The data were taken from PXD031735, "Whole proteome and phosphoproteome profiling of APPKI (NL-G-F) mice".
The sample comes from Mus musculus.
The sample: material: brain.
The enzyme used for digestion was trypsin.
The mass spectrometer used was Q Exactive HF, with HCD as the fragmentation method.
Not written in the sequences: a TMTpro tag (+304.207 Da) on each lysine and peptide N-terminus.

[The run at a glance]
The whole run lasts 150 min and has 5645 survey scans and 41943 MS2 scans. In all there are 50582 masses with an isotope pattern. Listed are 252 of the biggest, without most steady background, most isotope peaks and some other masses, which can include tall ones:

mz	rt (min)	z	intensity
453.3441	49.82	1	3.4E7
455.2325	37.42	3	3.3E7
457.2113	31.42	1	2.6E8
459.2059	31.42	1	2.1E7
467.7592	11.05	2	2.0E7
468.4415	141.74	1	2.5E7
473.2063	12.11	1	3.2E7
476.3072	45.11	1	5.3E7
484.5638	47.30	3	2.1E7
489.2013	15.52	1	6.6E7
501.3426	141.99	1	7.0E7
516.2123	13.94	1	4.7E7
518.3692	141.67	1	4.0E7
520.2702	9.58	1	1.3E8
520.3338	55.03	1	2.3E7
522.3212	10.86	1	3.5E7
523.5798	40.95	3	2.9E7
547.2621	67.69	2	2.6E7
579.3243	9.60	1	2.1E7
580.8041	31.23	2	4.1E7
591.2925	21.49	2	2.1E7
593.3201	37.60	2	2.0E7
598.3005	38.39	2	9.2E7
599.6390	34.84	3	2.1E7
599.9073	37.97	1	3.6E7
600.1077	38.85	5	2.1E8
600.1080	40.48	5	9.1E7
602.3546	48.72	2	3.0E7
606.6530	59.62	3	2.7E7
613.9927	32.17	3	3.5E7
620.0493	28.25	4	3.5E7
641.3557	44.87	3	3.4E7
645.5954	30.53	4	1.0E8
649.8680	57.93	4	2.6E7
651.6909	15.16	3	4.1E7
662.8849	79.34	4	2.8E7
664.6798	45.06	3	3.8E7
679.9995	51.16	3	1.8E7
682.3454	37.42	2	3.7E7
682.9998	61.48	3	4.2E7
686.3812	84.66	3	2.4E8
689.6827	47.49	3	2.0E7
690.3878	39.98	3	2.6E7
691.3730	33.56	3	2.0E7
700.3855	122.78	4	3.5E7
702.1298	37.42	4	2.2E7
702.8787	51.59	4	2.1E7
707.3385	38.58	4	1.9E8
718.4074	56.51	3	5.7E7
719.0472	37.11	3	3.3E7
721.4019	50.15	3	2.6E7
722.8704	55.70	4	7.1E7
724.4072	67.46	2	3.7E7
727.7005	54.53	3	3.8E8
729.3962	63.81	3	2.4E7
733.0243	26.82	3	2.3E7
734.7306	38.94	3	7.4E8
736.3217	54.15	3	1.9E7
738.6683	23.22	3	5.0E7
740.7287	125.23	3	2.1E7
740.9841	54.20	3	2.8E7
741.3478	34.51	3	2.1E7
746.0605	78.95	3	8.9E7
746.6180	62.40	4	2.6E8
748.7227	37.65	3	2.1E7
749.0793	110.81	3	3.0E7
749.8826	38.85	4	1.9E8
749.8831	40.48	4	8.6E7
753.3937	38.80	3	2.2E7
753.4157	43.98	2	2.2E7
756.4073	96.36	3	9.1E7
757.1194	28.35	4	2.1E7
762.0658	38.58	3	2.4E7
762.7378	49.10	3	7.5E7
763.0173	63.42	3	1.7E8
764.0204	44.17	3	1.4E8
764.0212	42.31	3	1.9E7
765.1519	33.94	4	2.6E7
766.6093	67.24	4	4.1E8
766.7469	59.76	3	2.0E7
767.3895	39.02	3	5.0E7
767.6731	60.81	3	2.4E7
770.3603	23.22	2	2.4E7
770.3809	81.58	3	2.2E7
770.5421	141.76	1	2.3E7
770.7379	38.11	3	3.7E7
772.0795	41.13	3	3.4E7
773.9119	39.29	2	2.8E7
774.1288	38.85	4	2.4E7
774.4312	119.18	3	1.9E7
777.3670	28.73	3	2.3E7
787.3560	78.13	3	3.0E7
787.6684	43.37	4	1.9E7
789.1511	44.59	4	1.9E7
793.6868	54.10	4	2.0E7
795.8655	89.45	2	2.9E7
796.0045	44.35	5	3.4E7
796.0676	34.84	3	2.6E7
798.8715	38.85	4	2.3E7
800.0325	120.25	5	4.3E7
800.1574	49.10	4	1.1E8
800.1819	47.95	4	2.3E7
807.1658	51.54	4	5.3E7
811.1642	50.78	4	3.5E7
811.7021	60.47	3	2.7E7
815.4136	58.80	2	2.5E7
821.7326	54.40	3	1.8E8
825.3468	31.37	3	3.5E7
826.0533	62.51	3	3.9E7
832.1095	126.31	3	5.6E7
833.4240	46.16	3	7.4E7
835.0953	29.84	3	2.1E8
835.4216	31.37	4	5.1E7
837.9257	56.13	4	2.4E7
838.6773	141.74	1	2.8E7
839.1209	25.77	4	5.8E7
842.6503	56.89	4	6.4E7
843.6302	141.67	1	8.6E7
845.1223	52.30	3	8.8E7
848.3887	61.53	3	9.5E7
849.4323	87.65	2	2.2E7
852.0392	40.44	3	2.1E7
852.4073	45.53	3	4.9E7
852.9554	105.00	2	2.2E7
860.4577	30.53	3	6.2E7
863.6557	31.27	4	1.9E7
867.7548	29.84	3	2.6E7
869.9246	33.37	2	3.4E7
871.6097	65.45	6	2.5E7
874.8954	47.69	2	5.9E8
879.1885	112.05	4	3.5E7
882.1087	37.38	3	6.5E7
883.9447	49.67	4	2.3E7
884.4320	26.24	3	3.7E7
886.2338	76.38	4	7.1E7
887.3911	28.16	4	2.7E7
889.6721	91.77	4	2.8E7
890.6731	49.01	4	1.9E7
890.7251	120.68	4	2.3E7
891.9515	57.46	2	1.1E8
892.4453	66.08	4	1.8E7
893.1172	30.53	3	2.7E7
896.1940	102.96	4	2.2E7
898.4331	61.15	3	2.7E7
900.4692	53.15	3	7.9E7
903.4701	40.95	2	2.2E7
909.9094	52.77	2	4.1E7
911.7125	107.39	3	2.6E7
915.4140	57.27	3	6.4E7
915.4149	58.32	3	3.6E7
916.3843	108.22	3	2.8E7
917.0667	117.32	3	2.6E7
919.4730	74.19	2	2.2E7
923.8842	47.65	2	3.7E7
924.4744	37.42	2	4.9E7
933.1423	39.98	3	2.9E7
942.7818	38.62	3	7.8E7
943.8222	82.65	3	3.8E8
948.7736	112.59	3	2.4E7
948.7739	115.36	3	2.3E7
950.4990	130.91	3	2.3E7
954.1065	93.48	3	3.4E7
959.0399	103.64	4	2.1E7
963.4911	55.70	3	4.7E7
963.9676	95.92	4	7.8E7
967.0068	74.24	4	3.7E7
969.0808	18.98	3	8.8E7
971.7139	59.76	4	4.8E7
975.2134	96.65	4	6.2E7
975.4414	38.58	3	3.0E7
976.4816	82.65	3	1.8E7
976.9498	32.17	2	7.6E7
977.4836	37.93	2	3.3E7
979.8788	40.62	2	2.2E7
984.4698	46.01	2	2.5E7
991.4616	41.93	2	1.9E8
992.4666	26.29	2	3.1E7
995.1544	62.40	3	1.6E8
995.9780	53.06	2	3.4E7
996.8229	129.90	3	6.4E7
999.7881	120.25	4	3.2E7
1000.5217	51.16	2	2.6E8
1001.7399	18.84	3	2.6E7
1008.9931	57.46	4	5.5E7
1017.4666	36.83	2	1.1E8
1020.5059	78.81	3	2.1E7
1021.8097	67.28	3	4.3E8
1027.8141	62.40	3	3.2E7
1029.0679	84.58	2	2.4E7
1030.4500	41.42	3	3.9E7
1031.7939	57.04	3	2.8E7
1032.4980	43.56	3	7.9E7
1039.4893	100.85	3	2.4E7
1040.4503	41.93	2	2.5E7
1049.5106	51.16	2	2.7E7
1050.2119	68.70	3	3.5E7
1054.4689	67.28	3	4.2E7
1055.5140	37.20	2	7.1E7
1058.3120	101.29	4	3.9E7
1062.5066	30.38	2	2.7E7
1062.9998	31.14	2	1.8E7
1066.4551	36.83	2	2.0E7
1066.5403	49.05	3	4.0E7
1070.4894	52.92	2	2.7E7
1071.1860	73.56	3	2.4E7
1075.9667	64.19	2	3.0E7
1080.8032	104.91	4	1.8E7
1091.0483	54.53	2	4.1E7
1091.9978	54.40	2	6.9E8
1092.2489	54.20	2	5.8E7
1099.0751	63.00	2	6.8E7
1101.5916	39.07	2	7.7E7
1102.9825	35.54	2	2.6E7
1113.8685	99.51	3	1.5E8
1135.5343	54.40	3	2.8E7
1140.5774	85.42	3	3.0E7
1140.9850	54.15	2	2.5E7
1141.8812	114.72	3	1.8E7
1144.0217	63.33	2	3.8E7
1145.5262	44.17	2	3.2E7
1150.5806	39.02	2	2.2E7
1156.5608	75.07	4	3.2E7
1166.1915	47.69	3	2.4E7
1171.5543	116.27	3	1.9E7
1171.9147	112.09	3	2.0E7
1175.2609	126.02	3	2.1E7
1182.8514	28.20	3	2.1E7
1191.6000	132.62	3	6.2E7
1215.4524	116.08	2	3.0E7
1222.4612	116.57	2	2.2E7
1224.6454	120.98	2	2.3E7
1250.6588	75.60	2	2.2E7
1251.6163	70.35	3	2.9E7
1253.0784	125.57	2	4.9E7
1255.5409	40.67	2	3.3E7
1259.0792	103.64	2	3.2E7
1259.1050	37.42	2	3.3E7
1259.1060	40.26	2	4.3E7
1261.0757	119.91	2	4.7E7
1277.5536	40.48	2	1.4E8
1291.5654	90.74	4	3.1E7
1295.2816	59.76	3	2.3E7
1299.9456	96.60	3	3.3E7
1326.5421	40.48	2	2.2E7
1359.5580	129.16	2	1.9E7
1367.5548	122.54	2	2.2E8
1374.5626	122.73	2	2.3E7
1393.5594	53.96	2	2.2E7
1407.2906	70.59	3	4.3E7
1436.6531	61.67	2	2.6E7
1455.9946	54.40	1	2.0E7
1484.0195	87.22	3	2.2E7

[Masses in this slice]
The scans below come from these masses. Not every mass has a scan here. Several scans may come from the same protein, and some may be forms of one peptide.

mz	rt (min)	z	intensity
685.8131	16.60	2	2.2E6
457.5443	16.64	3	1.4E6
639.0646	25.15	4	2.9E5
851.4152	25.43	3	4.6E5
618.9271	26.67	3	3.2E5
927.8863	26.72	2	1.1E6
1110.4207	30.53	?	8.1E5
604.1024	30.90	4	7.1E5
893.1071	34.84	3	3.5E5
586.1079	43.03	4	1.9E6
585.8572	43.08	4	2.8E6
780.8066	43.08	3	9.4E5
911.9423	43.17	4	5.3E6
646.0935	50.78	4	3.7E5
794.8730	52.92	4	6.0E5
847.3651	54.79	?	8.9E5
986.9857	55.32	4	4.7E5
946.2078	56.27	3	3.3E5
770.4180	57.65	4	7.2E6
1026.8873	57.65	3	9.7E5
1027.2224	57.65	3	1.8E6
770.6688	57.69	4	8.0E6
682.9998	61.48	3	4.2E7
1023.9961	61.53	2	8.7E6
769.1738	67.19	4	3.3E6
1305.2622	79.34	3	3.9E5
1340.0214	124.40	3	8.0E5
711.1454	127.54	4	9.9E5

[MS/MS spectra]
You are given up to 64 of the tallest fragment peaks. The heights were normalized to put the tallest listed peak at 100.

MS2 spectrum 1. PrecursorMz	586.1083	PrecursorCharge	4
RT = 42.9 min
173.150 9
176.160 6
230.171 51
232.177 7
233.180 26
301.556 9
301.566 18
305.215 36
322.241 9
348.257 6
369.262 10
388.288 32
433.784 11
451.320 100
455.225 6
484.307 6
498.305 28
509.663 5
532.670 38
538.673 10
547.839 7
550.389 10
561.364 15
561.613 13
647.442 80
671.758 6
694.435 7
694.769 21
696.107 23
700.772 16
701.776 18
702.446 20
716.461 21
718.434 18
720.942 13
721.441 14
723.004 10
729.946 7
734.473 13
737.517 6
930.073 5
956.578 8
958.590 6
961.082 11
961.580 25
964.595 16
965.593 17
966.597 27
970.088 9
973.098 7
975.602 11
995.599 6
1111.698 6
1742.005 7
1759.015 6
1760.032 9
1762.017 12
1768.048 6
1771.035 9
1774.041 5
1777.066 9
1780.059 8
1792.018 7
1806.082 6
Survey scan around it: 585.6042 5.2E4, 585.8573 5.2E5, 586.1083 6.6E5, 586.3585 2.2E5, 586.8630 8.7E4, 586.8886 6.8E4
Matches:
1. KEEVKS(+79.97)PVK picked at isotope +1 - very high, 99%
Source protein: Neurofilament heavy polypeptide (Nefh, P19246)
Assigned peaks:
cleaved tag 305.215
b1++ 369.262
b2++ 433.784
y1+ 451.320
b3++ 498.305
b5+++ 509.663
b4++ 547.839
y2+ 550.389
prec-H3PO4++++ 561.364
prec-H3PO4++++ 13C 561.613
y3+ 647.442
y4-H3PO4+ 716.461
b1+ 737.517
b3+ 995.599

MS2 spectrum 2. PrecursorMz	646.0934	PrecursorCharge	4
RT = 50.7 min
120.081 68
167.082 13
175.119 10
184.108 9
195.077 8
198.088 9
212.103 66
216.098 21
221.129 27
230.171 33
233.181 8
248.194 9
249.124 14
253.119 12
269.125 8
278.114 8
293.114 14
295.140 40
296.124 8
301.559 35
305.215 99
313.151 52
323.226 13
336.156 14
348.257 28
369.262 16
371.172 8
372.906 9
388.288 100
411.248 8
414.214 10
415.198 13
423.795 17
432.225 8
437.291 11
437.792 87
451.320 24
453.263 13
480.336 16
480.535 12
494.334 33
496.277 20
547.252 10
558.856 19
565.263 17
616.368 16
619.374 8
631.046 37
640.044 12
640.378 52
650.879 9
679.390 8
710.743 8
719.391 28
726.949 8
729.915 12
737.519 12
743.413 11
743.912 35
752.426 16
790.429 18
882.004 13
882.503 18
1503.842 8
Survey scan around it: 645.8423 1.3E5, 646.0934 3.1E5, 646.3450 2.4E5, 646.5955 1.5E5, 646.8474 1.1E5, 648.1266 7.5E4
Matches:
1. KHIEDS(+79.97)GEKPNTFS - very high, 99%
Source protein: Secretogranin-1 (Chgb, P16014)
Assigned peaks:
F immonium 120.081
y2+ 253.119
int PNT-H2O 295.140
cleaved tag 305.215
int PNT 313.151
y3-H2O+ 336.156
b1++ 369.262
b4+++ 372.906
b5+++ 411.248
b2++ 437.792
b3++ 494.334
y5-H2O+ 547.252
b4++ 558.856
y5+ 565.263
b5++ 616.368
int GEK 619.374
b6-H3PO4++ 650.879
b7-H3PO4++ 679.390
b1+ 737.519
b8-H3PO4++ 743.912

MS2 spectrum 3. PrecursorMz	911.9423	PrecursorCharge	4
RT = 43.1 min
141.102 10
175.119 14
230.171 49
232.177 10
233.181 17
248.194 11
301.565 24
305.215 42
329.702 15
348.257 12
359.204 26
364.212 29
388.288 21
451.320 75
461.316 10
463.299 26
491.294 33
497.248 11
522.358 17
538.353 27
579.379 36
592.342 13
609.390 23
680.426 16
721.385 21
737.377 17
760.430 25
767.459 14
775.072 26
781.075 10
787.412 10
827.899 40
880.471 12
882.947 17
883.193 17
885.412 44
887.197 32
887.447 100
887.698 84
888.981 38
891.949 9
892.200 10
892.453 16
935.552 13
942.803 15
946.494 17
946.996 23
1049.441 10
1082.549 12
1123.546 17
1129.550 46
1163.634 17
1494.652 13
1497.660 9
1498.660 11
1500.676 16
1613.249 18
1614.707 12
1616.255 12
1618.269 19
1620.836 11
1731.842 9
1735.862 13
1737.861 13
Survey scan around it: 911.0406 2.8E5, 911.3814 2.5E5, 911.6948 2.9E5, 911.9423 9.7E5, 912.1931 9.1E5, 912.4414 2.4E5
Matches:
1. WTEGGGHS(+79.97)REGVDDQESLRPSNQQASK picked at isotope +1 - high, 90%
Source protein: Secretogranin-1 (Chgb, P16014)
Assigned peaks:
cleaved tag 305.215
y1+ 451.320
a1+ 463.299
b1+ 491.294
y2+ 538.353
b2+ 592.342
y3+ 609.390
b3+ 721.385
y11++ 760.430
b13-H3PO4++ 827.899
y13-NH3++ 880.471
b14-H3PO4++ 885.412
prec-H3PO4++++ 887.197
prec-H3PO4++++ 13C 887.447
prec-H3PO4++++ 13C2 887.698
y13++ 888.981
b6+ 892.453
y14++ 946.494
y14++ 13C 946.996
y8+ 1163.634

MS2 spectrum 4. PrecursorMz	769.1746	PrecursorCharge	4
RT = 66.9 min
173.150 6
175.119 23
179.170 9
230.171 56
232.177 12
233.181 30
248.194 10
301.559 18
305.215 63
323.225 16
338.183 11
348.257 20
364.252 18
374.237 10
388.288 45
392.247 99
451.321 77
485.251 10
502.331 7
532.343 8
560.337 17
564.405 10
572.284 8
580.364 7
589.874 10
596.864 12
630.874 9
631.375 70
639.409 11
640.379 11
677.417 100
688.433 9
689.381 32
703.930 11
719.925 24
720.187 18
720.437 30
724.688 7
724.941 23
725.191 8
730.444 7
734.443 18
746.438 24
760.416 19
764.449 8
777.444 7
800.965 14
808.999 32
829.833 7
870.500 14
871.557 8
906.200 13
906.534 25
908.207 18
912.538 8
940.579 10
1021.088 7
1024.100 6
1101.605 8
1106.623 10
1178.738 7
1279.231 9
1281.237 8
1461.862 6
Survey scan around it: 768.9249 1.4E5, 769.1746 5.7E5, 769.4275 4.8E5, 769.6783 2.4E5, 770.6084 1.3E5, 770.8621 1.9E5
Matches:
1. SPAEAKS(+79.97)PIEVKS(+79.97)PEK - very high, 99%
Source protein: Neurofilament heavy polypeptide (Nefh, P19246)
Assigned peaks:
cleaved tag 305.215
a1+ 364.252
b1+ 392.247
y1+ 451.321
a3+ 532.343
b3+ 560.337
y2+ 580.364
y5-H3PO4++ 589.874
b6++ 596.864
b7-H3PO4++ 631.375
y6-H3PO4++ 639.409
y3+ 677.417
b4+ 689.381
y7-H3PO4++ 703.930
y4-H3PO4+ 746.438
b5+ 760.416
b10-H3PO4++ 800.965
y9-H3PO4++ 808.999
int PIEVK 871.557
b12-H2O++ 1106.623
y5-H3PO4+ 1178.738

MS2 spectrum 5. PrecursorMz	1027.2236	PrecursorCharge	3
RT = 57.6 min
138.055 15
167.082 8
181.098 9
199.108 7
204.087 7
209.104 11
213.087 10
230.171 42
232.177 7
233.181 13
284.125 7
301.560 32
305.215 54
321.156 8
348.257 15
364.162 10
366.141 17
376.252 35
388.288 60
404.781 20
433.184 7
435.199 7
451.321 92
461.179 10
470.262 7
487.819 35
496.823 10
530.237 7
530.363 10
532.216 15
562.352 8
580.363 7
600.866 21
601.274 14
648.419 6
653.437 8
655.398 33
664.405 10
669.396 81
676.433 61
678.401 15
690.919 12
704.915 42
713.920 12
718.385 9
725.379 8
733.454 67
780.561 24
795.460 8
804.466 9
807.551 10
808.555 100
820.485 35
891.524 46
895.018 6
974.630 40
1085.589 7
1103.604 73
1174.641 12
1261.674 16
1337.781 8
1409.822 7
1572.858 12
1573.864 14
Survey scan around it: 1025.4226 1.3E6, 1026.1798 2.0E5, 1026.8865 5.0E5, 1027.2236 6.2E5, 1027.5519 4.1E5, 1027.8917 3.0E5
Matches:
1. AKPS(+79.97)PEHAPTISAPDASGPQK picked at isotope +1 - very high, 99%
Source protein: Peroxisomal biogenesis factor 19 (Pex19, Q8VCI5)
Assigned peaks:
int PT-H2O 181.098
int PT 199.108
int HA 209.104
int PD 213.087
int APD 284.125
cleaved tag 305.215
a1+ 348.257
int PEH 364.162
b1+ 376.252
b2++ 404.781
int PEHA 435.199
y1+ 451.321
int PTISA 470.262
b4-H3PO4++ 487.819
int KP 530.363
y2-NH3+ 562.352
b6-H3PO4++ 600.866
b7-H3PO4++ 669.396
y3+ 676.433
b8-H3PO4++ 704.915
b7++ 718.385
y4+ 733.454
a2+ 780.561
b2+ 808.555
y5+ 820.485
y6+ 891.524
b4-H3PO4+ 974.630
y8-H2O+ 1085.589
y8+ 1103.604
y9+ 1174.641
y10+ 1261.674
b7-H3PO4+ 1337.781
y13+ 1572.858
y13+ 13C 1573.864

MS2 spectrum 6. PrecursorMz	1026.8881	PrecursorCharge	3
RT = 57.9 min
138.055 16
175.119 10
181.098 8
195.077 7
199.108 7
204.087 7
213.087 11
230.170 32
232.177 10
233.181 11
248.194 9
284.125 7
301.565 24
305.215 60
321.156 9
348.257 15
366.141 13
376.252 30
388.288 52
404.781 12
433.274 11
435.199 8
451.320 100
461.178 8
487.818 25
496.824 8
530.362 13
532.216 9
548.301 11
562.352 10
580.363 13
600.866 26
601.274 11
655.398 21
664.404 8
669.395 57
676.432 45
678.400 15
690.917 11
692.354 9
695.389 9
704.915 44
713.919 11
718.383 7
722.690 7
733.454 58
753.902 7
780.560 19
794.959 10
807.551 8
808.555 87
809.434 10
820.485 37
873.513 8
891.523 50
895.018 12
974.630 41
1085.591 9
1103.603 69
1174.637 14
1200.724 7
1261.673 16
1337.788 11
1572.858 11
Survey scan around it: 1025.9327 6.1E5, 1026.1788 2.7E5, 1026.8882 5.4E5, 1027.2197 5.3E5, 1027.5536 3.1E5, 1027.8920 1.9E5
Matches:
1. AKPS(+79.97)PEHAPTISAPDASGPQK - very high, 99%
Source protein: Peroxisomal biogenesis factor 19 (Pex19, Q8VCI5)
Assigned peaks:
int PT-H2O 181.098
int PT 199.108
int PD 213.087
int APD 284.125
cleaved tag 305.215
a1+ 348.257
b1+ 376.252
b2++ 404.781
int PEHA 435.199
y1+ 451.320
b4-H3PO4++ 487.818
int KP 530.362
y2-NH3+ 562.352
b6-H3PO4++ 600.866
b7-H3PO4++ 669.395
y3+ 676.432
b8-H3PO4++ 704.915
b7++ 718.383
y4+ 733.454
b8++ 753.902
a2+ 780.560
b2+ 808.555
y5+ 820.485
y6-H2O+ 873.513
y6+ 891.523
b4-H3PO4+ 974.630
y8-H2O+ 1085.591
y8+ 1103.603
y9+ 1174.637
b6-H3PO4+ 1200.724
y10+ 1261.673
b7-H3PO4+ 1337.788
y13+ 1572.858

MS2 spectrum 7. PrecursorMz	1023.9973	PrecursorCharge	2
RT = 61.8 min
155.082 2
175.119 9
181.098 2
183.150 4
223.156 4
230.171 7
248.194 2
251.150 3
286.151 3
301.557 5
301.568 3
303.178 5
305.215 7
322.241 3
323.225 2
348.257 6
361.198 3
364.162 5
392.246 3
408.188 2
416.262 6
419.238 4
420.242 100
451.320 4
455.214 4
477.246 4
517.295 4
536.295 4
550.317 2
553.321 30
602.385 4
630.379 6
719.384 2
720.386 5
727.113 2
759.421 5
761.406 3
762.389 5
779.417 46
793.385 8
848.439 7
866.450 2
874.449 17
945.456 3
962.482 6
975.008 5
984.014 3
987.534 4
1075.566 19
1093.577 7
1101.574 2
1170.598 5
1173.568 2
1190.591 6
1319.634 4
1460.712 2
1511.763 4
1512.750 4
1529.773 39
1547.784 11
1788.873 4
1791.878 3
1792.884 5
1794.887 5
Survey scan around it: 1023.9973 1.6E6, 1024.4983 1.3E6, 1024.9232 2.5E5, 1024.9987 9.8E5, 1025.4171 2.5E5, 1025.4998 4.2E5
Matches:
1. DPIEDINS(+79.97)PEHIQR - very high, 99%
Source protein: Gamma-aminobutyric acid type B receptor subunit 2 (Gabbr2, Q80T41)
Assigned peaks:
y1+ 175.119
int HI-CO 223.156
int HI 251.150
y2-NH3+ 286.151
y2+ 303.178
cleaved tag 305.215
int PEH 364.162
a1+ 392.246
y3+ 416.262
b1+ 420.242
int PIED 455.214
int PEHI 477.246
b2+ 517.295
y4-NH3+ 536.295
y4+ 553.321
a3+ 602.385
b3+ 630.379
b4+ 759.421
y6-H2O+ 761.406
y6-NH3+ 762.389
y6+ 779.417
y7-H3PO4+ 848.439
b5+ 874.449
y8-H3PO4+ 962.482
prec-H3PO4++ 975.008
b6+ 987.534
y9-H3PO4+ 1075.566
b7+ 1101.574
b8-H3PO4+ 1170.598
y10-H3PO4+ 1190.591
y11-H3PO4+ 1319.634
y13-H3PO4+ 1529.773

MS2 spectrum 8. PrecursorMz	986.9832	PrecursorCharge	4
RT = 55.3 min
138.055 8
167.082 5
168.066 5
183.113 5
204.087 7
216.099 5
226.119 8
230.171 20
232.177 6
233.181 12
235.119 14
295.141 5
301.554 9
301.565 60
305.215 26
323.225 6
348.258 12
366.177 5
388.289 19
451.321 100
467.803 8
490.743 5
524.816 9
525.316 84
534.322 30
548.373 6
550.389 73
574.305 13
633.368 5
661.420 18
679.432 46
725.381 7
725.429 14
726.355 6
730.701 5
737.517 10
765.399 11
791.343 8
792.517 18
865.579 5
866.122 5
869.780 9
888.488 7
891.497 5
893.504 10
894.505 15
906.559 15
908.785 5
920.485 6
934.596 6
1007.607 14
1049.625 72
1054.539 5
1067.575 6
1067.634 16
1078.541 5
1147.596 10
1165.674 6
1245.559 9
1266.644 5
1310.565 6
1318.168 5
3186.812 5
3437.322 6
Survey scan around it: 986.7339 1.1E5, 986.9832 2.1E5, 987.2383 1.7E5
Matches:
1. KQS(+79.97)DPHS(+79.97)M(+15.99)DRDGQTVSPQSATNLEVK picked at isotope +1 - low, 55%
2. KQS(+79.97)DPHSM(+15.99)DRDGQTVS(+79.97)PQSATNLEVK picked at isotope +1 - very low, 25%
3. KQS(+79.97)DPHSM(+15.99)DRDGQT(+79.97)VSPQSATNLEVK picked at isotope +1 - very low, 5%
Source protein: Electroneutral sodium bicarbonate exchanger 1 (Slc4a8, Q8JZR6)
Assigned peaks for the first candidate:
int QS 216.099
int PQ 226.119
int PH 235.119
cleaved tag 305.215
y1+ 451.321
b3-H3PO4++ 467.803
b4-H3PO4++ 525.316
y2+ 550.389
b4++ 574.305
y3-H2O+ 661.420
y3+ 679.432
b1+ 737.517
y4+ 792.517
b2+ 865.579
y5+ 906.559
b3-H3PO4+ 934.596
y6+ 1007.607
b4-H3PO4+ 1049.625
y17++ 1067.575
b4+ 1147.596
y8+ 1165.674

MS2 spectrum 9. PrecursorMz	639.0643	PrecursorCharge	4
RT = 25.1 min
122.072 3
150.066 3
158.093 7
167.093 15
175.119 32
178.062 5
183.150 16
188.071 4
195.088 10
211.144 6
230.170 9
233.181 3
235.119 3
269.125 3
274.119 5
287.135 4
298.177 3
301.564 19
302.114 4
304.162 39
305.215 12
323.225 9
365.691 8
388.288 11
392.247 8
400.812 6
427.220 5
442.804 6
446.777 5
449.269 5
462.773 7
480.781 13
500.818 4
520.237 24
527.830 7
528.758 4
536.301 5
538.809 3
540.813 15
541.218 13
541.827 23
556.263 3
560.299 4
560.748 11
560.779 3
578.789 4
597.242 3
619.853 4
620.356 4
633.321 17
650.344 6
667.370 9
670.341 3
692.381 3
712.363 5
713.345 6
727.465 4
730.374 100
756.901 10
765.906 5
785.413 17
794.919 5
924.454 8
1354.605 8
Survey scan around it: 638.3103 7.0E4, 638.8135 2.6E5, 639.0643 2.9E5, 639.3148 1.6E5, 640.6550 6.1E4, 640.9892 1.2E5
Matches:
1. SGSNKSS(+79.97)YEGHPLSEER picked at isotope +1 - low, 60%
2. SGSNKS(+79.97)SYEGHPLSEER picked at isotope +1 - very low, 35%
Source protein: Secretogranin-1 (Chgb, P16014)
Assigned peaks for the first candidate:
y1-NH3+ 158.093
int GH-CO 167.093
y1+ 175.119
int PL-CO 183.150
int GH 195.088
int PL 211.144
int HP 235.119
y2-NH3+ 287.135
int PLS 298.177
y2+ 304.162
cleaved tag 305.215
y6++ 365.691
b1+ 392.247
int PLSE 427.220
b2+ 449.269
y4+ 520.237
b3+ 536.301
b5++ 541.827
int PLSEE 556.263
b7-H3PO4++ 619.853
b7-H3PO4++ 13C 620.356
y5+ 633.321
b4+ 650.344
y6-H2O+ 712.363
y6-NH3+ 713.345
y6+ 730.374
b9-H3PO4++ 765.906
y8+ 924.454

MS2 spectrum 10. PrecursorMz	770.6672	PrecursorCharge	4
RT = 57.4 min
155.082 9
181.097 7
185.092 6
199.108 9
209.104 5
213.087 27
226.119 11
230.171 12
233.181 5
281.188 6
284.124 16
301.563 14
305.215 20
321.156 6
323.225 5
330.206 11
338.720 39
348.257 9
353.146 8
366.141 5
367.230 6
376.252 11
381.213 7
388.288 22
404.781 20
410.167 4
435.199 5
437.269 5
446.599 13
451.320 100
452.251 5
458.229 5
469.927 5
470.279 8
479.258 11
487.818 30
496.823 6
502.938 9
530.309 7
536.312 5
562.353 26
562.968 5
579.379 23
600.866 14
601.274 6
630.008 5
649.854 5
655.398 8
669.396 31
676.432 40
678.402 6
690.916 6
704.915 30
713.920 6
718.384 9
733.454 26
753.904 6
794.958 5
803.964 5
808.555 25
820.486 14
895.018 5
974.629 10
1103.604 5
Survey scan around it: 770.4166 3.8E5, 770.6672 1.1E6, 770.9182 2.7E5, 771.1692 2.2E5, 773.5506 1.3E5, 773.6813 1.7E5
Matches:
1. AKPS(+79.97)PEHAPTISAPDASGPQK picked at isotope +1 - very high, 99%
Source protein: Peroxisomal biogenesis factor 19 (Pex19, Q8VCI5)
Assigned peaks:
int GP 155.082
int PT-H2O 181.097
int PD-CO 185.092
int PT 199.108
int HA 209.104
int PD 213.087
int PQ 226.119
int APD 284.124
cleaved tag 305.215
y3-NH3++ 330.206
y3++ 338.720
a1+ 348.257
y4++ 367.230
b1+ 376.252
b2++ 404.781
int PEHA 435.199
y1+ 451.320
b7+++ 479.258
b4-H3PO4++ 487.818
b8+++ 502.938
y2-NH3+ 562.353
y2+ 579.379
b6-H3PO4++ 600.866
b6++ 649.854
b7-H3PO4++ 669.396
y3+ 676.432
b8-H3PO4++ 704.915
b7++ 718.384
y4+ 733.454
b8++ 753.904
b10-H3PO4++ 803.964
b2+ 808.555
y5+ 820.486
b4-H3PO4+ 974.629
y8+ 1103.604

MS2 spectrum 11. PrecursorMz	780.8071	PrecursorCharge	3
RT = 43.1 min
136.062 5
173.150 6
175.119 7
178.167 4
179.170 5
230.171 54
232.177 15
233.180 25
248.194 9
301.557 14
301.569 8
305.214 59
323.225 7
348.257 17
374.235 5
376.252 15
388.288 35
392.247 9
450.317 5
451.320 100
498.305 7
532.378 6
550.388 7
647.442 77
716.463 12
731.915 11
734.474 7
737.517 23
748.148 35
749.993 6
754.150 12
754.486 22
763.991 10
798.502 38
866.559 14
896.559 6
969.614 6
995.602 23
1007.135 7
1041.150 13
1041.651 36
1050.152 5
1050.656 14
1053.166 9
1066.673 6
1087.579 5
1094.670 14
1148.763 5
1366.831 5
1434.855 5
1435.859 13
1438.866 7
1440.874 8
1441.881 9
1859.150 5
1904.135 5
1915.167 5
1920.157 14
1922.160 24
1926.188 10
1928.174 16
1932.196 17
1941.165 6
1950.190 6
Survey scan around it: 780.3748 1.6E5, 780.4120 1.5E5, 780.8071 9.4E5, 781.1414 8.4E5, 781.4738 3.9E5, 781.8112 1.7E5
Matches:
1. KEEVKS(+79.97)PVK - very high, 99%
Source protein: Neurofilament heavy polypeptide (Nefh, P19246)
Assigned peaks:
cleaved tag 305.214
y1+ 451.320
b3++ 498.305
y2-H2O+ 532.378
y2+ 550.388
y3+ 647.442
y4-H3PO4+ 716.463
b1+ 737.517
prec-H3PO4+++ 748.148
b5++ 763.991
b6-H3PO4++ 798.502
b2+ 866.559
b8-H3PO4++ 896.559
b3+ 995.602
a4+ 1066.673
b4+ 1094.670
y5-H3PO4+ 1148.763

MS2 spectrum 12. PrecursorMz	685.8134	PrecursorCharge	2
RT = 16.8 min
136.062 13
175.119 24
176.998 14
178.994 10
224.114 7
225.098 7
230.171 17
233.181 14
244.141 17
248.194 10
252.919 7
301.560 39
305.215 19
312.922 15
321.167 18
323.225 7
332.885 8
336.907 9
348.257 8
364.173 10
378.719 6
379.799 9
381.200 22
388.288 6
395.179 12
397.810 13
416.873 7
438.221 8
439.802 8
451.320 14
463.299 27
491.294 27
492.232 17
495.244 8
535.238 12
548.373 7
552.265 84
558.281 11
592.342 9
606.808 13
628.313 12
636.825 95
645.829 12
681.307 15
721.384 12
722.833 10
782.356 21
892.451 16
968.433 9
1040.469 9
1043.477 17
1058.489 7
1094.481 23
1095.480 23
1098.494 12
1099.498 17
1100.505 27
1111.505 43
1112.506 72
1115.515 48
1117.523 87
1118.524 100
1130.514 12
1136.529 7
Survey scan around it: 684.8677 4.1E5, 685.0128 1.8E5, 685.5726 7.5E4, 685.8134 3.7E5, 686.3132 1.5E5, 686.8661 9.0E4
Matches:
1. WTEGGGHS(+79.97)R - very high, 99%
Source protein: Secretogranin-1 (Chgb, P16014)
Assigned peaks:
y1+ 175.119
y2-H3PO4+ 244.141
cleaved tag 305.215
y3-H3PO4+ 381.200
y4-H3PO4+ 438.221
a1+ 463.299
b1+ 491.294
y5-H3PO4+ 495.244
y6-H3PO4+ 552.265
b2+ 592.342
prec-H3PO4++ 636.825
y7-H3PO4+ 681.307
b3+ 721.384
y8-H3PO4+ 782.356
b6+ 892.451

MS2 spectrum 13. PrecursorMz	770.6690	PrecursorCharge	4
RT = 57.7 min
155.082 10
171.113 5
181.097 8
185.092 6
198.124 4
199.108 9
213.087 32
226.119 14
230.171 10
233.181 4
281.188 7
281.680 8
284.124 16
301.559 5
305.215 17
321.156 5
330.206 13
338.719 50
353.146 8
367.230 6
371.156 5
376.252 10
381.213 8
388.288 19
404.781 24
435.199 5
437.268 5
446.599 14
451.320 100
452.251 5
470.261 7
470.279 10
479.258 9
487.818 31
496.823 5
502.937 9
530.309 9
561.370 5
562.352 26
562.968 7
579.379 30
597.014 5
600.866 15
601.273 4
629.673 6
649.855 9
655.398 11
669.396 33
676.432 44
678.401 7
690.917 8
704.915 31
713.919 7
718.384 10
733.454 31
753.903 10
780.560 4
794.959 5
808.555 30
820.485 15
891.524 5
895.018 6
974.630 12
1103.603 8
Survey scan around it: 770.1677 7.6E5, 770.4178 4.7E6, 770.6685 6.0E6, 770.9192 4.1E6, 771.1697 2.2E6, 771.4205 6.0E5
Matches:
1. AKPS(+79.97)PEHAPTISAPDASGPQK picked at isotope +1 - very high, 99%
Source protein: Peroxisomal biogenesis factor 19 (Pex19, Q8VCI5)
Assigned peaks:
int GP 155.082
int PT-CO 171.113
int PT-H2O 181.097
int PD-CO 185.092
int PQ-CO 198.124
int PT 199.108
int PD 213.087
int PQ 226.119
y2-NH3++ 281.680
int APD 284.124
cleaved tag 305.215
y3-NH3++ 330.206
y3++ 338.719
y4++ 367.230
int SAPD 371.156
b1+ 376.252
b2++ 404.781
int PEHA 435.199
y1+ 451.320
int PTISA 470.261
b7+++ 479.258
b4-H3PO4++ 487.818
b8+++ 502.937
y2-H2O+ 561.370
y2-NH3+ 562.352
y2+ 579.379
b6-H3PO4++ 600.866
b6++ 649.855
b7-H3PO4++ 669.396
y3+ 676.432
b8-H3PO4++ 704.915
b7++ 718.384
y4+ 733.454
b8++ 753.903
a2+ 780.560
b2+ 808.555
y5+ 820.485
y6+ 891.524
b4-H3PO4+ 974.630
y8+ 1103.603

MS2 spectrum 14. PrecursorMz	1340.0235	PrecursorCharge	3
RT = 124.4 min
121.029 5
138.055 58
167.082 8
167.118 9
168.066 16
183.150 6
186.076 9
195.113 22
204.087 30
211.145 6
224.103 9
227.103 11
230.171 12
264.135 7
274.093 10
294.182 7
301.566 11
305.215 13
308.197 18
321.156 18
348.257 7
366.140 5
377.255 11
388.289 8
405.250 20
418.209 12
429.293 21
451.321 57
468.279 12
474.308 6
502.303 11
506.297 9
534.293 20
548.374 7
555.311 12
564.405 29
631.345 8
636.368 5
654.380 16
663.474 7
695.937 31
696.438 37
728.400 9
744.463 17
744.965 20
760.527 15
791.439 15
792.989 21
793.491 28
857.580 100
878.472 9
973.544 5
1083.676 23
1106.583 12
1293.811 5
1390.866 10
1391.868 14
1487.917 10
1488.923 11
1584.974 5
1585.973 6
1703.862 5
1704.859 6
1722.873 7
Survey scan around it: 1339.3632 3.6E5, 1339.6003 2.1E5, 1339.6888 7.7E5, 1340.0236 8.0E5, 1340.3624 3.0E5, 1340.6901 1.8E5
Matches:
1. YSVHSIDTAATS(+79.97)TT(+79.97)PPGSPPPPPPLPEPPVLK picked at isotope +2 - very low, 15%
2. YSVHSIDT(+79.97)AATSTT(+79.97)PPGSPPPPPPLPEPPVLK picked at isotope +2 - very low, 15%
3. YSVHSIDTAAT(+79.97)STT(+79.97)PPGSPPPPPPLPEPPVLK picked at isotope +2 - very low, 15%
4. YSVHSIDTAATST(+79.97)T(+79.97)PPGSPPPPPPLPEPPVLK picked at isotope +2 - very low, 10%
Source protein: Death-inducer obliterator 1 (Dido1, Q8C9B9), if the peptide is right
Assigned peaks for the first candidate:
int PP-CO 167.118
int PL-CO 183.150
int PP 195.113
int PL 211.145
int PE 227.103
int PPV 294.182
cleaved tag 305.215
int PPL 308.197
int PPPL 405.250
y5++ 429.293
y1+ 451.321
b1+ 468.279
int PPPPL 502.303
int PPLPE 534.293
b2+ 555.311
y2+ 564.405
int PPPLPE 631.345
b3-H2O+ 636.368
b3+ 654.380
y3+ 663.474
y10++ 695.937
y10++ 13C 696.438
y11++ 744.463
y11++ 13C 744.965
y4+ 760.527
b4+ 791.439
y12++ 792.989
y12++ 13C 793.491
y5+ 857.580
b5+ 878.472
b6-H2O+ 973.544
y7+ 1083.676
b7+ 1106.583
y9+ 1293.811
y10+ 1390.866
y10+ 13C 1391.868
y11+ 1487.917
y11+ 13C 1488.923
y12+ 1584.974
y12+ 13C 1585.973
y30-NH3++ 1722.873

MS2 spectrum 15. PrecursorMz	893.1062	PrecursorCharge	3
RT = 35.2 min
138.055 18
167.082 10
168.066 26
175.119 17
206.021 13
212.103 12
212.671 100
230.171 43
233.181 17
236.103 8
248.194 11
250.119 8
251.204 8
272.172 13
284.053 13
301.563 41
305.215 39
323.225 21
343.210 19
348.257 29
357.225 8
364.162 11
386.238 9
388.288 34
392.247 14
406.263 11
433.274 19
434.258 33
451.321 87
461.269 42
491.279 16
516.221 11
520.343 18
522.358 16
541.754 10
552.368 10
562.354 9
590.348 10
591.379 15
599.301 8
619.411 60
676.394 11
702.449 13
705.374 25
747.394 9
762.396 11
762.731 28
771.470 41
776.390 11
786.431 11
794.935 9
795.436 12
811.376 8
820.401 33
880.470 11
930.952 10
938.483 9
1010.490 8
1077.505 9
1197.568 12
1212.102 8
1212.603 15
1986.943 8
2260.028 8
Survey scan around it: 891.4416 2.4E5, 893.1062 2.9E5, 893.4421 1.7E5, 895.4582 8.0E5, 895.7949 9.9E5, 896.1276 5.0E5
Matches:
1. EGVDDQESLRPSNQQAS(+79.97)K picked at isotope +1 - moderate, 75%
Source protein: Secretogranin-1 (Chgb, P16014), if the peptide is right
Assigned peaks:
cleaved tag 305.215
int SLR 357.225
a1+ 406.263
b1+ 434.258
y1+ 451.321
b2+ 491.279
y2-H3PO4+ 520.343
a3+ 562.354
b3+ 590.348
y3-H3PO4+ 591.379
b4+ 705.374
b5+ 820.401
b7+ 1077.505

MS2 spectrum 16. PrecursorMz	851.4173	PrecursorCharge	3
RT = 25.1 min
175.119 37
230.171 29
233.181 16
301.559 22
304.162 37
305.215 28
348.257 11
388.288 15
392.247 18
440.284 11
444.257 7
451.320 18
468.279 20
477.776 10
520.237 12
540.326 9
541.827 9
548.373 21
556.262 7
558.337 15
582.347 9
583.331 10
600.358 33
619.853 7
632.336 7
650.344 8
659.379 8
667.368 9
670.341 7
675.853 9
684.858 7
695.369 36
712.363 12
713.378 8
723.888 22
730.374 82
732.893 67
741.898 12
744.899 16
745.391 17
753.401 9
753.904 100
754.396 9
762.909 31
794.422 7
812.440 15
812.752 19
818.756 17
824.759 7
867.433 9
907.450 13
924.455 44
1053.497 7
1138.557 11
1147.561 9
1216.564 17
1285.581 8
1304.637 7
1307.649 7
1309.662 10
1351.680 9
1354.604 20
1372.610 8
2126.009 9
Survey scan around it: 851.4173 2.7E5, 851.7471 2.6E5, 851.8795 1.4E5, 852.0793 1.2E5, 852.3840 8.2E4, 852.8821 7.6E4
Matches:
1. SGSNKSS(+79.97)YEGHPLSEER - high, 90%
2. SGSNKS(+79.97)SYEGHPLSEER - very low, 5%
Source protein: Secretogranin-1 (Chgb, P16014)
Assigned peaks for the first candidate:
y1+ 175.119
y2+ 304.162
cleaved tag 305.215
b1+ 392.247
y4+ 520.237
b5++ 541.827
int PLSEE 556.262
b7-H3PO4++ 619.853
b4-H2O+ 632.336
b4+ 650.344
y6-H2O+ 712.363
y6+ 730.374
b10-H3PO4++ 794.422
prec-H3PO4+++ 818.756
y7+ 867.433
y8+ 924.455
y9+ 1053.497
y10+ 1216.564
y11-H3PO4+ 1285.581
y12-H3PO4+ 1372.610

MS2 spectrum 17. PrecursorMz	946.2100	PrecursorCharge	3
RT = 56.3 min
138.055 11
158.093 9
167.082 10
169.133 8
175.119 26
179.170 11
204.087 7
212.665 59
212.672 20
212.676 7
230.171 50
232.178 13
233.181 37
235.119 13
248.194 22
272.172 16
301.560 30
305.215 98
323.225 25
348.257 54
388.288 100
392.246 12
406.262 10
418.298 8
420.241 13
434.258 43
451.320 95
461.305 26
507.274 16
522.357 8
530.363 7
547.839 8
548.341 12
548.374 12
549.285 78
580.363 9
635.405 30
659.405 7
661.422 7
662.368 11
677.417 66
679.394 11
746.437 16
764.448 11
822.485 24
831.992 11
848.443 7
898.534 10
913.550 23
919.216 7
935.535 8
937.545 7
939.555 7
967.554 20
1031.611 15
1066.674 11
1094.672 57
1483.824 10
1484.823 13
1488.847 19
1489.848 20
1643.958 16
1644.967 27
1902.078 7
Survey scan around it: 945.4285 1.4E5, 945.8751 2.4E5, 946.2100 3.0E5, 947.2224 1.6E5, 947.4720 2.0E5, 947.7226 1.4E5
Matches:
1. EDIKPPAEAKS(+79.97)PEK picked at isotope +1 - very high, 99%
Source protein: Neurofilament heavy polypeptide (Nefh, P19246)
Assigned peaks:
cleaved tag 305.215
a1+ 406.262
b1+ 434.258
y1+ 451.320
b4++ 547.839
b4++ 13C 548.341
b2+ 549.285
y2+ 580.363
y3-H2O+ 659.405
int DIK 661.422
b3+ 662.368
y3+ 677.417
y4-H3PO4+ 746.437
y10-H3PO4++ 822.485
int PPAEAK 898.534
a4+ 1066.674
b4+ 1094.672
b8+ 1488.847
b8+ 13C 1489.848
y10-H3PO4+ 1643.958
y10-H3PO4+ 13C 1644.967

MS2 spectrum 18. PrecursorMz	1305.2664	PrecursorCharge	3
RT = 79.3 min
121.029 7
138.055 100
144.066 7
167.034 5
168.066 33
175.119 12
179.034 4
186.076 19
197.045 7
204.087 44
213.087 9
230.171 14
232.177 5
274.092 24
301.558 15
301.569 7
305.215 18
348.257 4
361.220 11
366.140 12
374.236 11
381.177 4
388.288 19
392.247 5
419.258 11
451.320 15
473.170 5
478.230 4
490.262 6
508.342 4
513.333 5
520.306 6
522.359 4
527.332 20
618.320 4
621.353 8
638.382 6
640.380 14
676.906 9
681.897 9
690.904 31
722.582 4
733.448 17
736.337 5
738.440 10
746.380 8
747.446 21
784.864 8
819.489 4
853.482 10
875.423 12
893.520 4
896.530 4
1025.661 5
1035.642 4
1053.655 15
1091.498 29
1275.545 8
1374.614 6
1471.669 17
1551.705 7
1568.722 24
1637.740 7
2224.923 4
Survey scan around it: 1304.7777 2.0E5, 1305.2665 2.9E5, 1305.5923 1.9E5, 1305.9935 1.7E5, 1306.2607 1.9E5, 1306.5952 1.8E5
Matches:
1. NTTKPETIPDMEDS(+79.97)PPVS(+79.97)DSEEQQESVR - very high, 98%
Source protein: Death-inducer obliterator 1 (Dido1, Q8C9B9)
Assigned peaks:
y1+ 175.119
cleaved tag 305.215
y3+ 361.220
b1+ 419.258
int PDME 473.170
y4+ 490.262
b2+ 520.306
b4++ 527.332
y5+ 618.320
b3+ 621.353
b6++ 640.380
b7-H2O++ 681.897
b7++ 690.904
y13-H3PO4++ 736.337
b8-H2O++ 738.440
y6+ 746.380
b8++ 747.446
y14-H3PO4++ 784.864
b10++ 853.482
y7+ 875.423
a4+ 1025.661
b4-H2O+ 1035.642
b4+ 1053.655
y9+ 1091.498
y11-H3PO4+ 1275.545
y12-H3PO4+ 1374.614
y13-H3PO4+ 1471.669
y14-H3PO4+ 1568.722

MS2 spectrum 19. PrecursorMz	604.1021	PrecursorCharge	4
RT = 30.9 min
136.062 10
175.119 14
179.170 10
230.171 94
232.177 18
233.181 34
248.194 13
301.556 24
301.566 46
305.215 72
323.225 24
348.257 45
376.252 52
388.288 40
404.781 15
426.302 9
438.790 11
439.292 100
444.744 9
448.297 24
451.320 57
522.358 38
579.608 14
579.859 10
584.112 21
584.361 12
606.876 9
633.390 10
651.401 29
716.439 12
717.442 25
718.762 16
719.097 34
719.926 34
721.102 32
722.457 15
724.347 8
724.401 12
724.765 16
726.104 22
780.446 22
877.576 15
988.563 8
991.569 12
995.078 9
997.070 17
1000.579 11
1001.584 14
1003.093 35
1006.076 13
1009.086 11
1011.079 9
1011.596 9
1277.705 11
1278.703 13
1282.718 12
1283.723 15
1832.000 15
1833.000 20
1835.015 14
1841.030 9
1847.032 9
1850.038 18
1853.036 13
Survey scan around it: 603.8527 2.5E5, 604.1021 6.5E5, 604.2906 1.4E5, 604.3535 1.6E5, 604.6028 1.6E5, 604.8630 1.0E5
Matches:
1. AKS(+79.97)PEKEEAK - very high, 99%
Source protein: Neurofilament heavy polypeptide (Nefh, P19246)
Assigned peaks:
cleaved tag 305.215
a1+ 348.257
b1+ 376.252
b2++ 404.781
b3-H3PO4++ 439.292
y1+ 451.320
y2+ 522.358
prec-H3PO4++++ 579.608
prec-H3PO4++++ 13C 579.859
y5++ 606.876
y3-H2O+ 633.390
y3+ 651.401
y7++ 719.926
y4+ 780.446
b3-H3PO4+ 877.576

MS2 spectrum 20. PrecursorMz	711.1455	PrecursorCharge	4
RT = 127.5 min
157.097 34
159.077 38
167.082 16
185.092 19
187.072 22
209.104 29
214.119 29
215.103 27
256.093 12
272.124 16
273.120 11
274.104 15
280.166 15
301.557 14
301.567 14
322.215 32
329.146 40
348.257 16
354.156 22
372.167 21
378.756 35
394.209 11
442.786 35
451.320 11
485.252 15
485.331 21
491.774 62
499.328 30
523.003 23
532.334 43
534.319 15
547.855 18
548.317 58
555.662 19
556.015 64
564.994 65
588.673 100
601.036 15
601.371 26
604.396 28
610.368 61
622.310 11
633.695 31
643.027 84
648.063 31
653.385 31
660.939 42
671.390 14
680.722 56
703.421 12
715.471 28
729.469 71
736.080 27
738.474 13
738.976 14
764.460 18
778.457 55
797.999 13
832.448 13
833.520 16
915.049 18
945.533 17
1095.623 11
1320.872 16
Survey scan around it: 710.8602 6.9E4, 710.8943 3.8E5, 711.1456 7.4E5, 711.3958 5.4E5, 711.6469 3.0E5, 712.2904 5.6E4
Matches:
1. RLS(+79.97)LQLPILHHAYLPSIGGVDAS - high, 90%
Source protein: Gamma-aminobutyric acid type B receptor subunit 2 (Gabbr2, Q80T41)
Assigned peaks:
int GV 157.097
y2-H2O+ 159.077
int PS-H2O 167.082
int PS 185.092
int DA 187.072
int HA 209.104
int GGV 214.119
int VD 215.103
int GVD 272.124
y3-H2O+ 274.104
b3-H3PO4++ 322.215
int GGVD 329.146
int HAY 372.167
b4-H3PO4++ 378.756
b5-H3PO4++ 442.786
int HAYL 485.252
b5++ 491.774
b6-H3PO4++ 499.328
b7-H3PO4++ 547.855
b6++ 548.317
b11+++ 564.994
b12+++ 588.673
b8-H3PO4++ 604.396
b13+++ 643.027
b8++ 653.385
b9-H3PO4++ 660.939
b14+++ 680.722
b10-H3PO4++ 729.469
b10++ 778.457
b11-H3PO4++ 797.999
b12-H3PO4++ 833.520
b13-H3PO4++ 915.049
b6+ 1095.623
b9-H3PO4+ 1320.872

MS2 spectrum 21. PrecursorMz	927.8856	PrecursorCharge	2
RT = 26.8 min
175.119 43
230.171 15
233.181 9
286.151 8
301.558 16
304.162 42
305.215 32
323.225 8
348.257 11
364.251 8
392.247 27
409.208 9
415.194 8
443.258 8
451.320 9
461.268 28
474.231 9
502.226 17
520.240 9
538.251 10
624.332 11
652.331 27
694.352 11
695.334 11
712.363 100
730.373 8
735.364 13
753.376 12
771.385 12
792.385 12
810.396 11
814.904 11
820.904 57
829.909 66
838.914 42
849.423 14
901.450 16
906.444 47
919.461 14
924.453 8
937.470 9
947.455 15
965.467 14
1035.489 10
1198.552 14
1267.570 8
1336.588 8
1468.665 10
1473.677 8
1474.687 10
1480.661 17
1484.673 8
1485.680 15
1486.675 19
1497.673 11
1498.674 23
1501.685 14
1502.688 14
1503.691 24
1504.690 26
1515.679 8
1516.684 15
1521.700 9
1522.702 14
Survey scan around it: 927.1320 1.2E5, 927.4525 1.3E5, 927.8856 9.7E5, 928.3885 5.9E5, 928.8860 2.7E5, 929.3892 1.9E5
Against scan 16, the neutral mass is about 697.47 Da lighter. Shared peaks include scan 16's b1+, y1+ and y2+.
Matches:
1. SS(+79.97)YEGHPLS(+79.97)EER - very high, 98%
Source protein: Secretogranin-1 (Chgb, P16014)
Assigned peaks:
y1+ 175.119
y2-H2O+ 286.151
y2+ 304.162
cleaved tag 305.215
a1+ 364.251
b1+ 392.247
y3-H2O+ 415.194
b2-H3PO4+ 461.268
b6-H3PO4++ 474.231
y4-H3PO4+ 502.226
b3-H3PO4+ 624.332
y6-H3PO4+ 712.363
b4-H3PO4+ 753.376
b5-H3PO4+ 810.396
y7-H3PO4+ 849.423
y8-H3PO4+ 906.444
b6-H3PO4+ 947.455
y9-H3PO4+ 1035.489
y10-H3PO4+ 1198.552

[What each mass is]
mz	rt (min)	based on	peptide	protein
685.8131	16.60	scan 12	WTEGGGHS(+79.97)R	Chgb
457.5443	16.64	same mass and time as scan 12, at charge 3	WTEGGGHS(+79.97)R	Chgb
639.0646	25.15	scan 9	SGSNKSS(+79.97)YEGHPLSEER picked at isotope +1 (site uncertain)	Chgb
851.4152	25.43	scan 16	SGSNKSS(+79.97)YEGHPLSEER (site uncertain)	Chgb
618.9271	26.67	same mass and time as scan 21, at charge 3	SS(+79.97)YEGHPLS(+79.97)EER	Chgb
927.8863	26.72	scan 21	SS(+79.97)YEGHPLS(+79.97)EER	Chgb
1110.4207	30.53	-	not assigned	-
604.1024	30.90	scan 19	AKS(+79.97)PEKEEAK	Nefh
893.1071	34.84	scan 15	EGVDDQESLRPSNQQAS(+79.97)K picked at isotope +1 (uncertain)	Chgb, if the peptide is right
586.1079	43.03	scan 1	KEEVKS(+79.97)PVK picked at isotope +1	Nefh
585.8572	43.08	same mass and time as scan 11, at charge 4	KEEVKS(+79.97)PVK	Nefh
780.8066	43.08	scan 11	KEEVKS(+79.97)PVK	Nefh
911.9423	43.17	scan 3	WTEGGGHS(+79.97)REGVDDQESLRPSNQQASK picked at isotope +1	Chgb
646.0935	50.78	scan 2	KHIEDS(+79.97)GEKPNTFS	Chgb
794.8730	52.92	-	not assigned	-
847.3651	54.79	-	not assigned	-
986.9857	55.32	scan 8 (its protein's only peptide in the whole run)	KQS(+79.97)DPHS(+79.97)M(+15.99)DRDGQTVSPQSATNLEVK picked at isotope +1 (site uncertain)	Slc4a8 (rests on one peptide)
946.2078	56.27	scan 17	EDIKPPAEAKS(+79.97)PEK picked at isotope +1	Nefh
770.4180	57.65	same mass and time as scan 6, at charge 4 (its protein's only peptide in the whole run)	AKPS(+79.97)PEHAPTISAPDASGPQK	Pex19 (rests on one peptide)
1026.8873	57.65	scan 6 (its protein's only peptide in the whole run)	AKPS(+79.97)PEHAPTISAPDASGPQK	Pex19 (rests on one peptide)
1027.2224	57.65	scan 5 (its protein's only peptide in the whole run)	AKPS(+79.97)PEHAPTISAPDASGPQK picked at isotope +1	Pex19 (rests on one peptide)
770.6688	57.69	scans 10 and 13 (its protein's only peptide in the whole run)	AKPS(+79.97)PEHAPTISAPDASGPQK picked at isotope +1	Pex19 (rests on one peptide)
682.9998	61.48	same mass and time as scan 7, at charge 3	DPIEDINS(+79.97)PEHIQR	Gabbr2
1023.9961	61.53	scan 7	DPIEDINS(+79.97)PEHIQR	Gabbr2
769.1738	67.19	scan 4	SPAEAKS(+79.97)PIEVKS(+79.97)PEK	Nefh
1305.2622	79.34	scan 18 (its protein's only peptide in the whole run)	NTTKPETIPDMEDS(+79.97)PPVS(+79.97)DSEEQQESVR	Dido1 (rests on one peptide)
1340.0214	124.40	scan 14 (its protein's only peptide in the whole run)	YSVHSIDTAATS(+79.97)TT(+79.97)PPGSPPPPPPLPEPPVLK picked at isotope +2 (only a guess)	Dido1, if the peptide is right (rests on one peptide)
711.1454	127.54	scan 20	RLS(+79.97)LQLPILHHAYLPSIGGVDAS	Gabbr2

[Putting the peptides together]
- Scans 1, 4, 11, 17 and 19: 4 peptides of Neurofilament heavy polypeptide (Nefh, P19246). These scans cover residues 757-772, 799-812, 865-874 and 883-891 of its 1090 residues.
- Scans 2, 3, 9, 12, 16 and 21: 5 peptides of Secretogranin-1 (Chgb, P16014). These scans cover residues 122-148, 185-198 and 295-311 of its 677 residues. Scan 15 may belong here too.
- Scans 7 and 20: 2 peptides of Gamma-aminobutyric acid type B receptor subunit 2 (Gabbr2, Q80T41). These scans cover residues 876-912 of its 940 residues.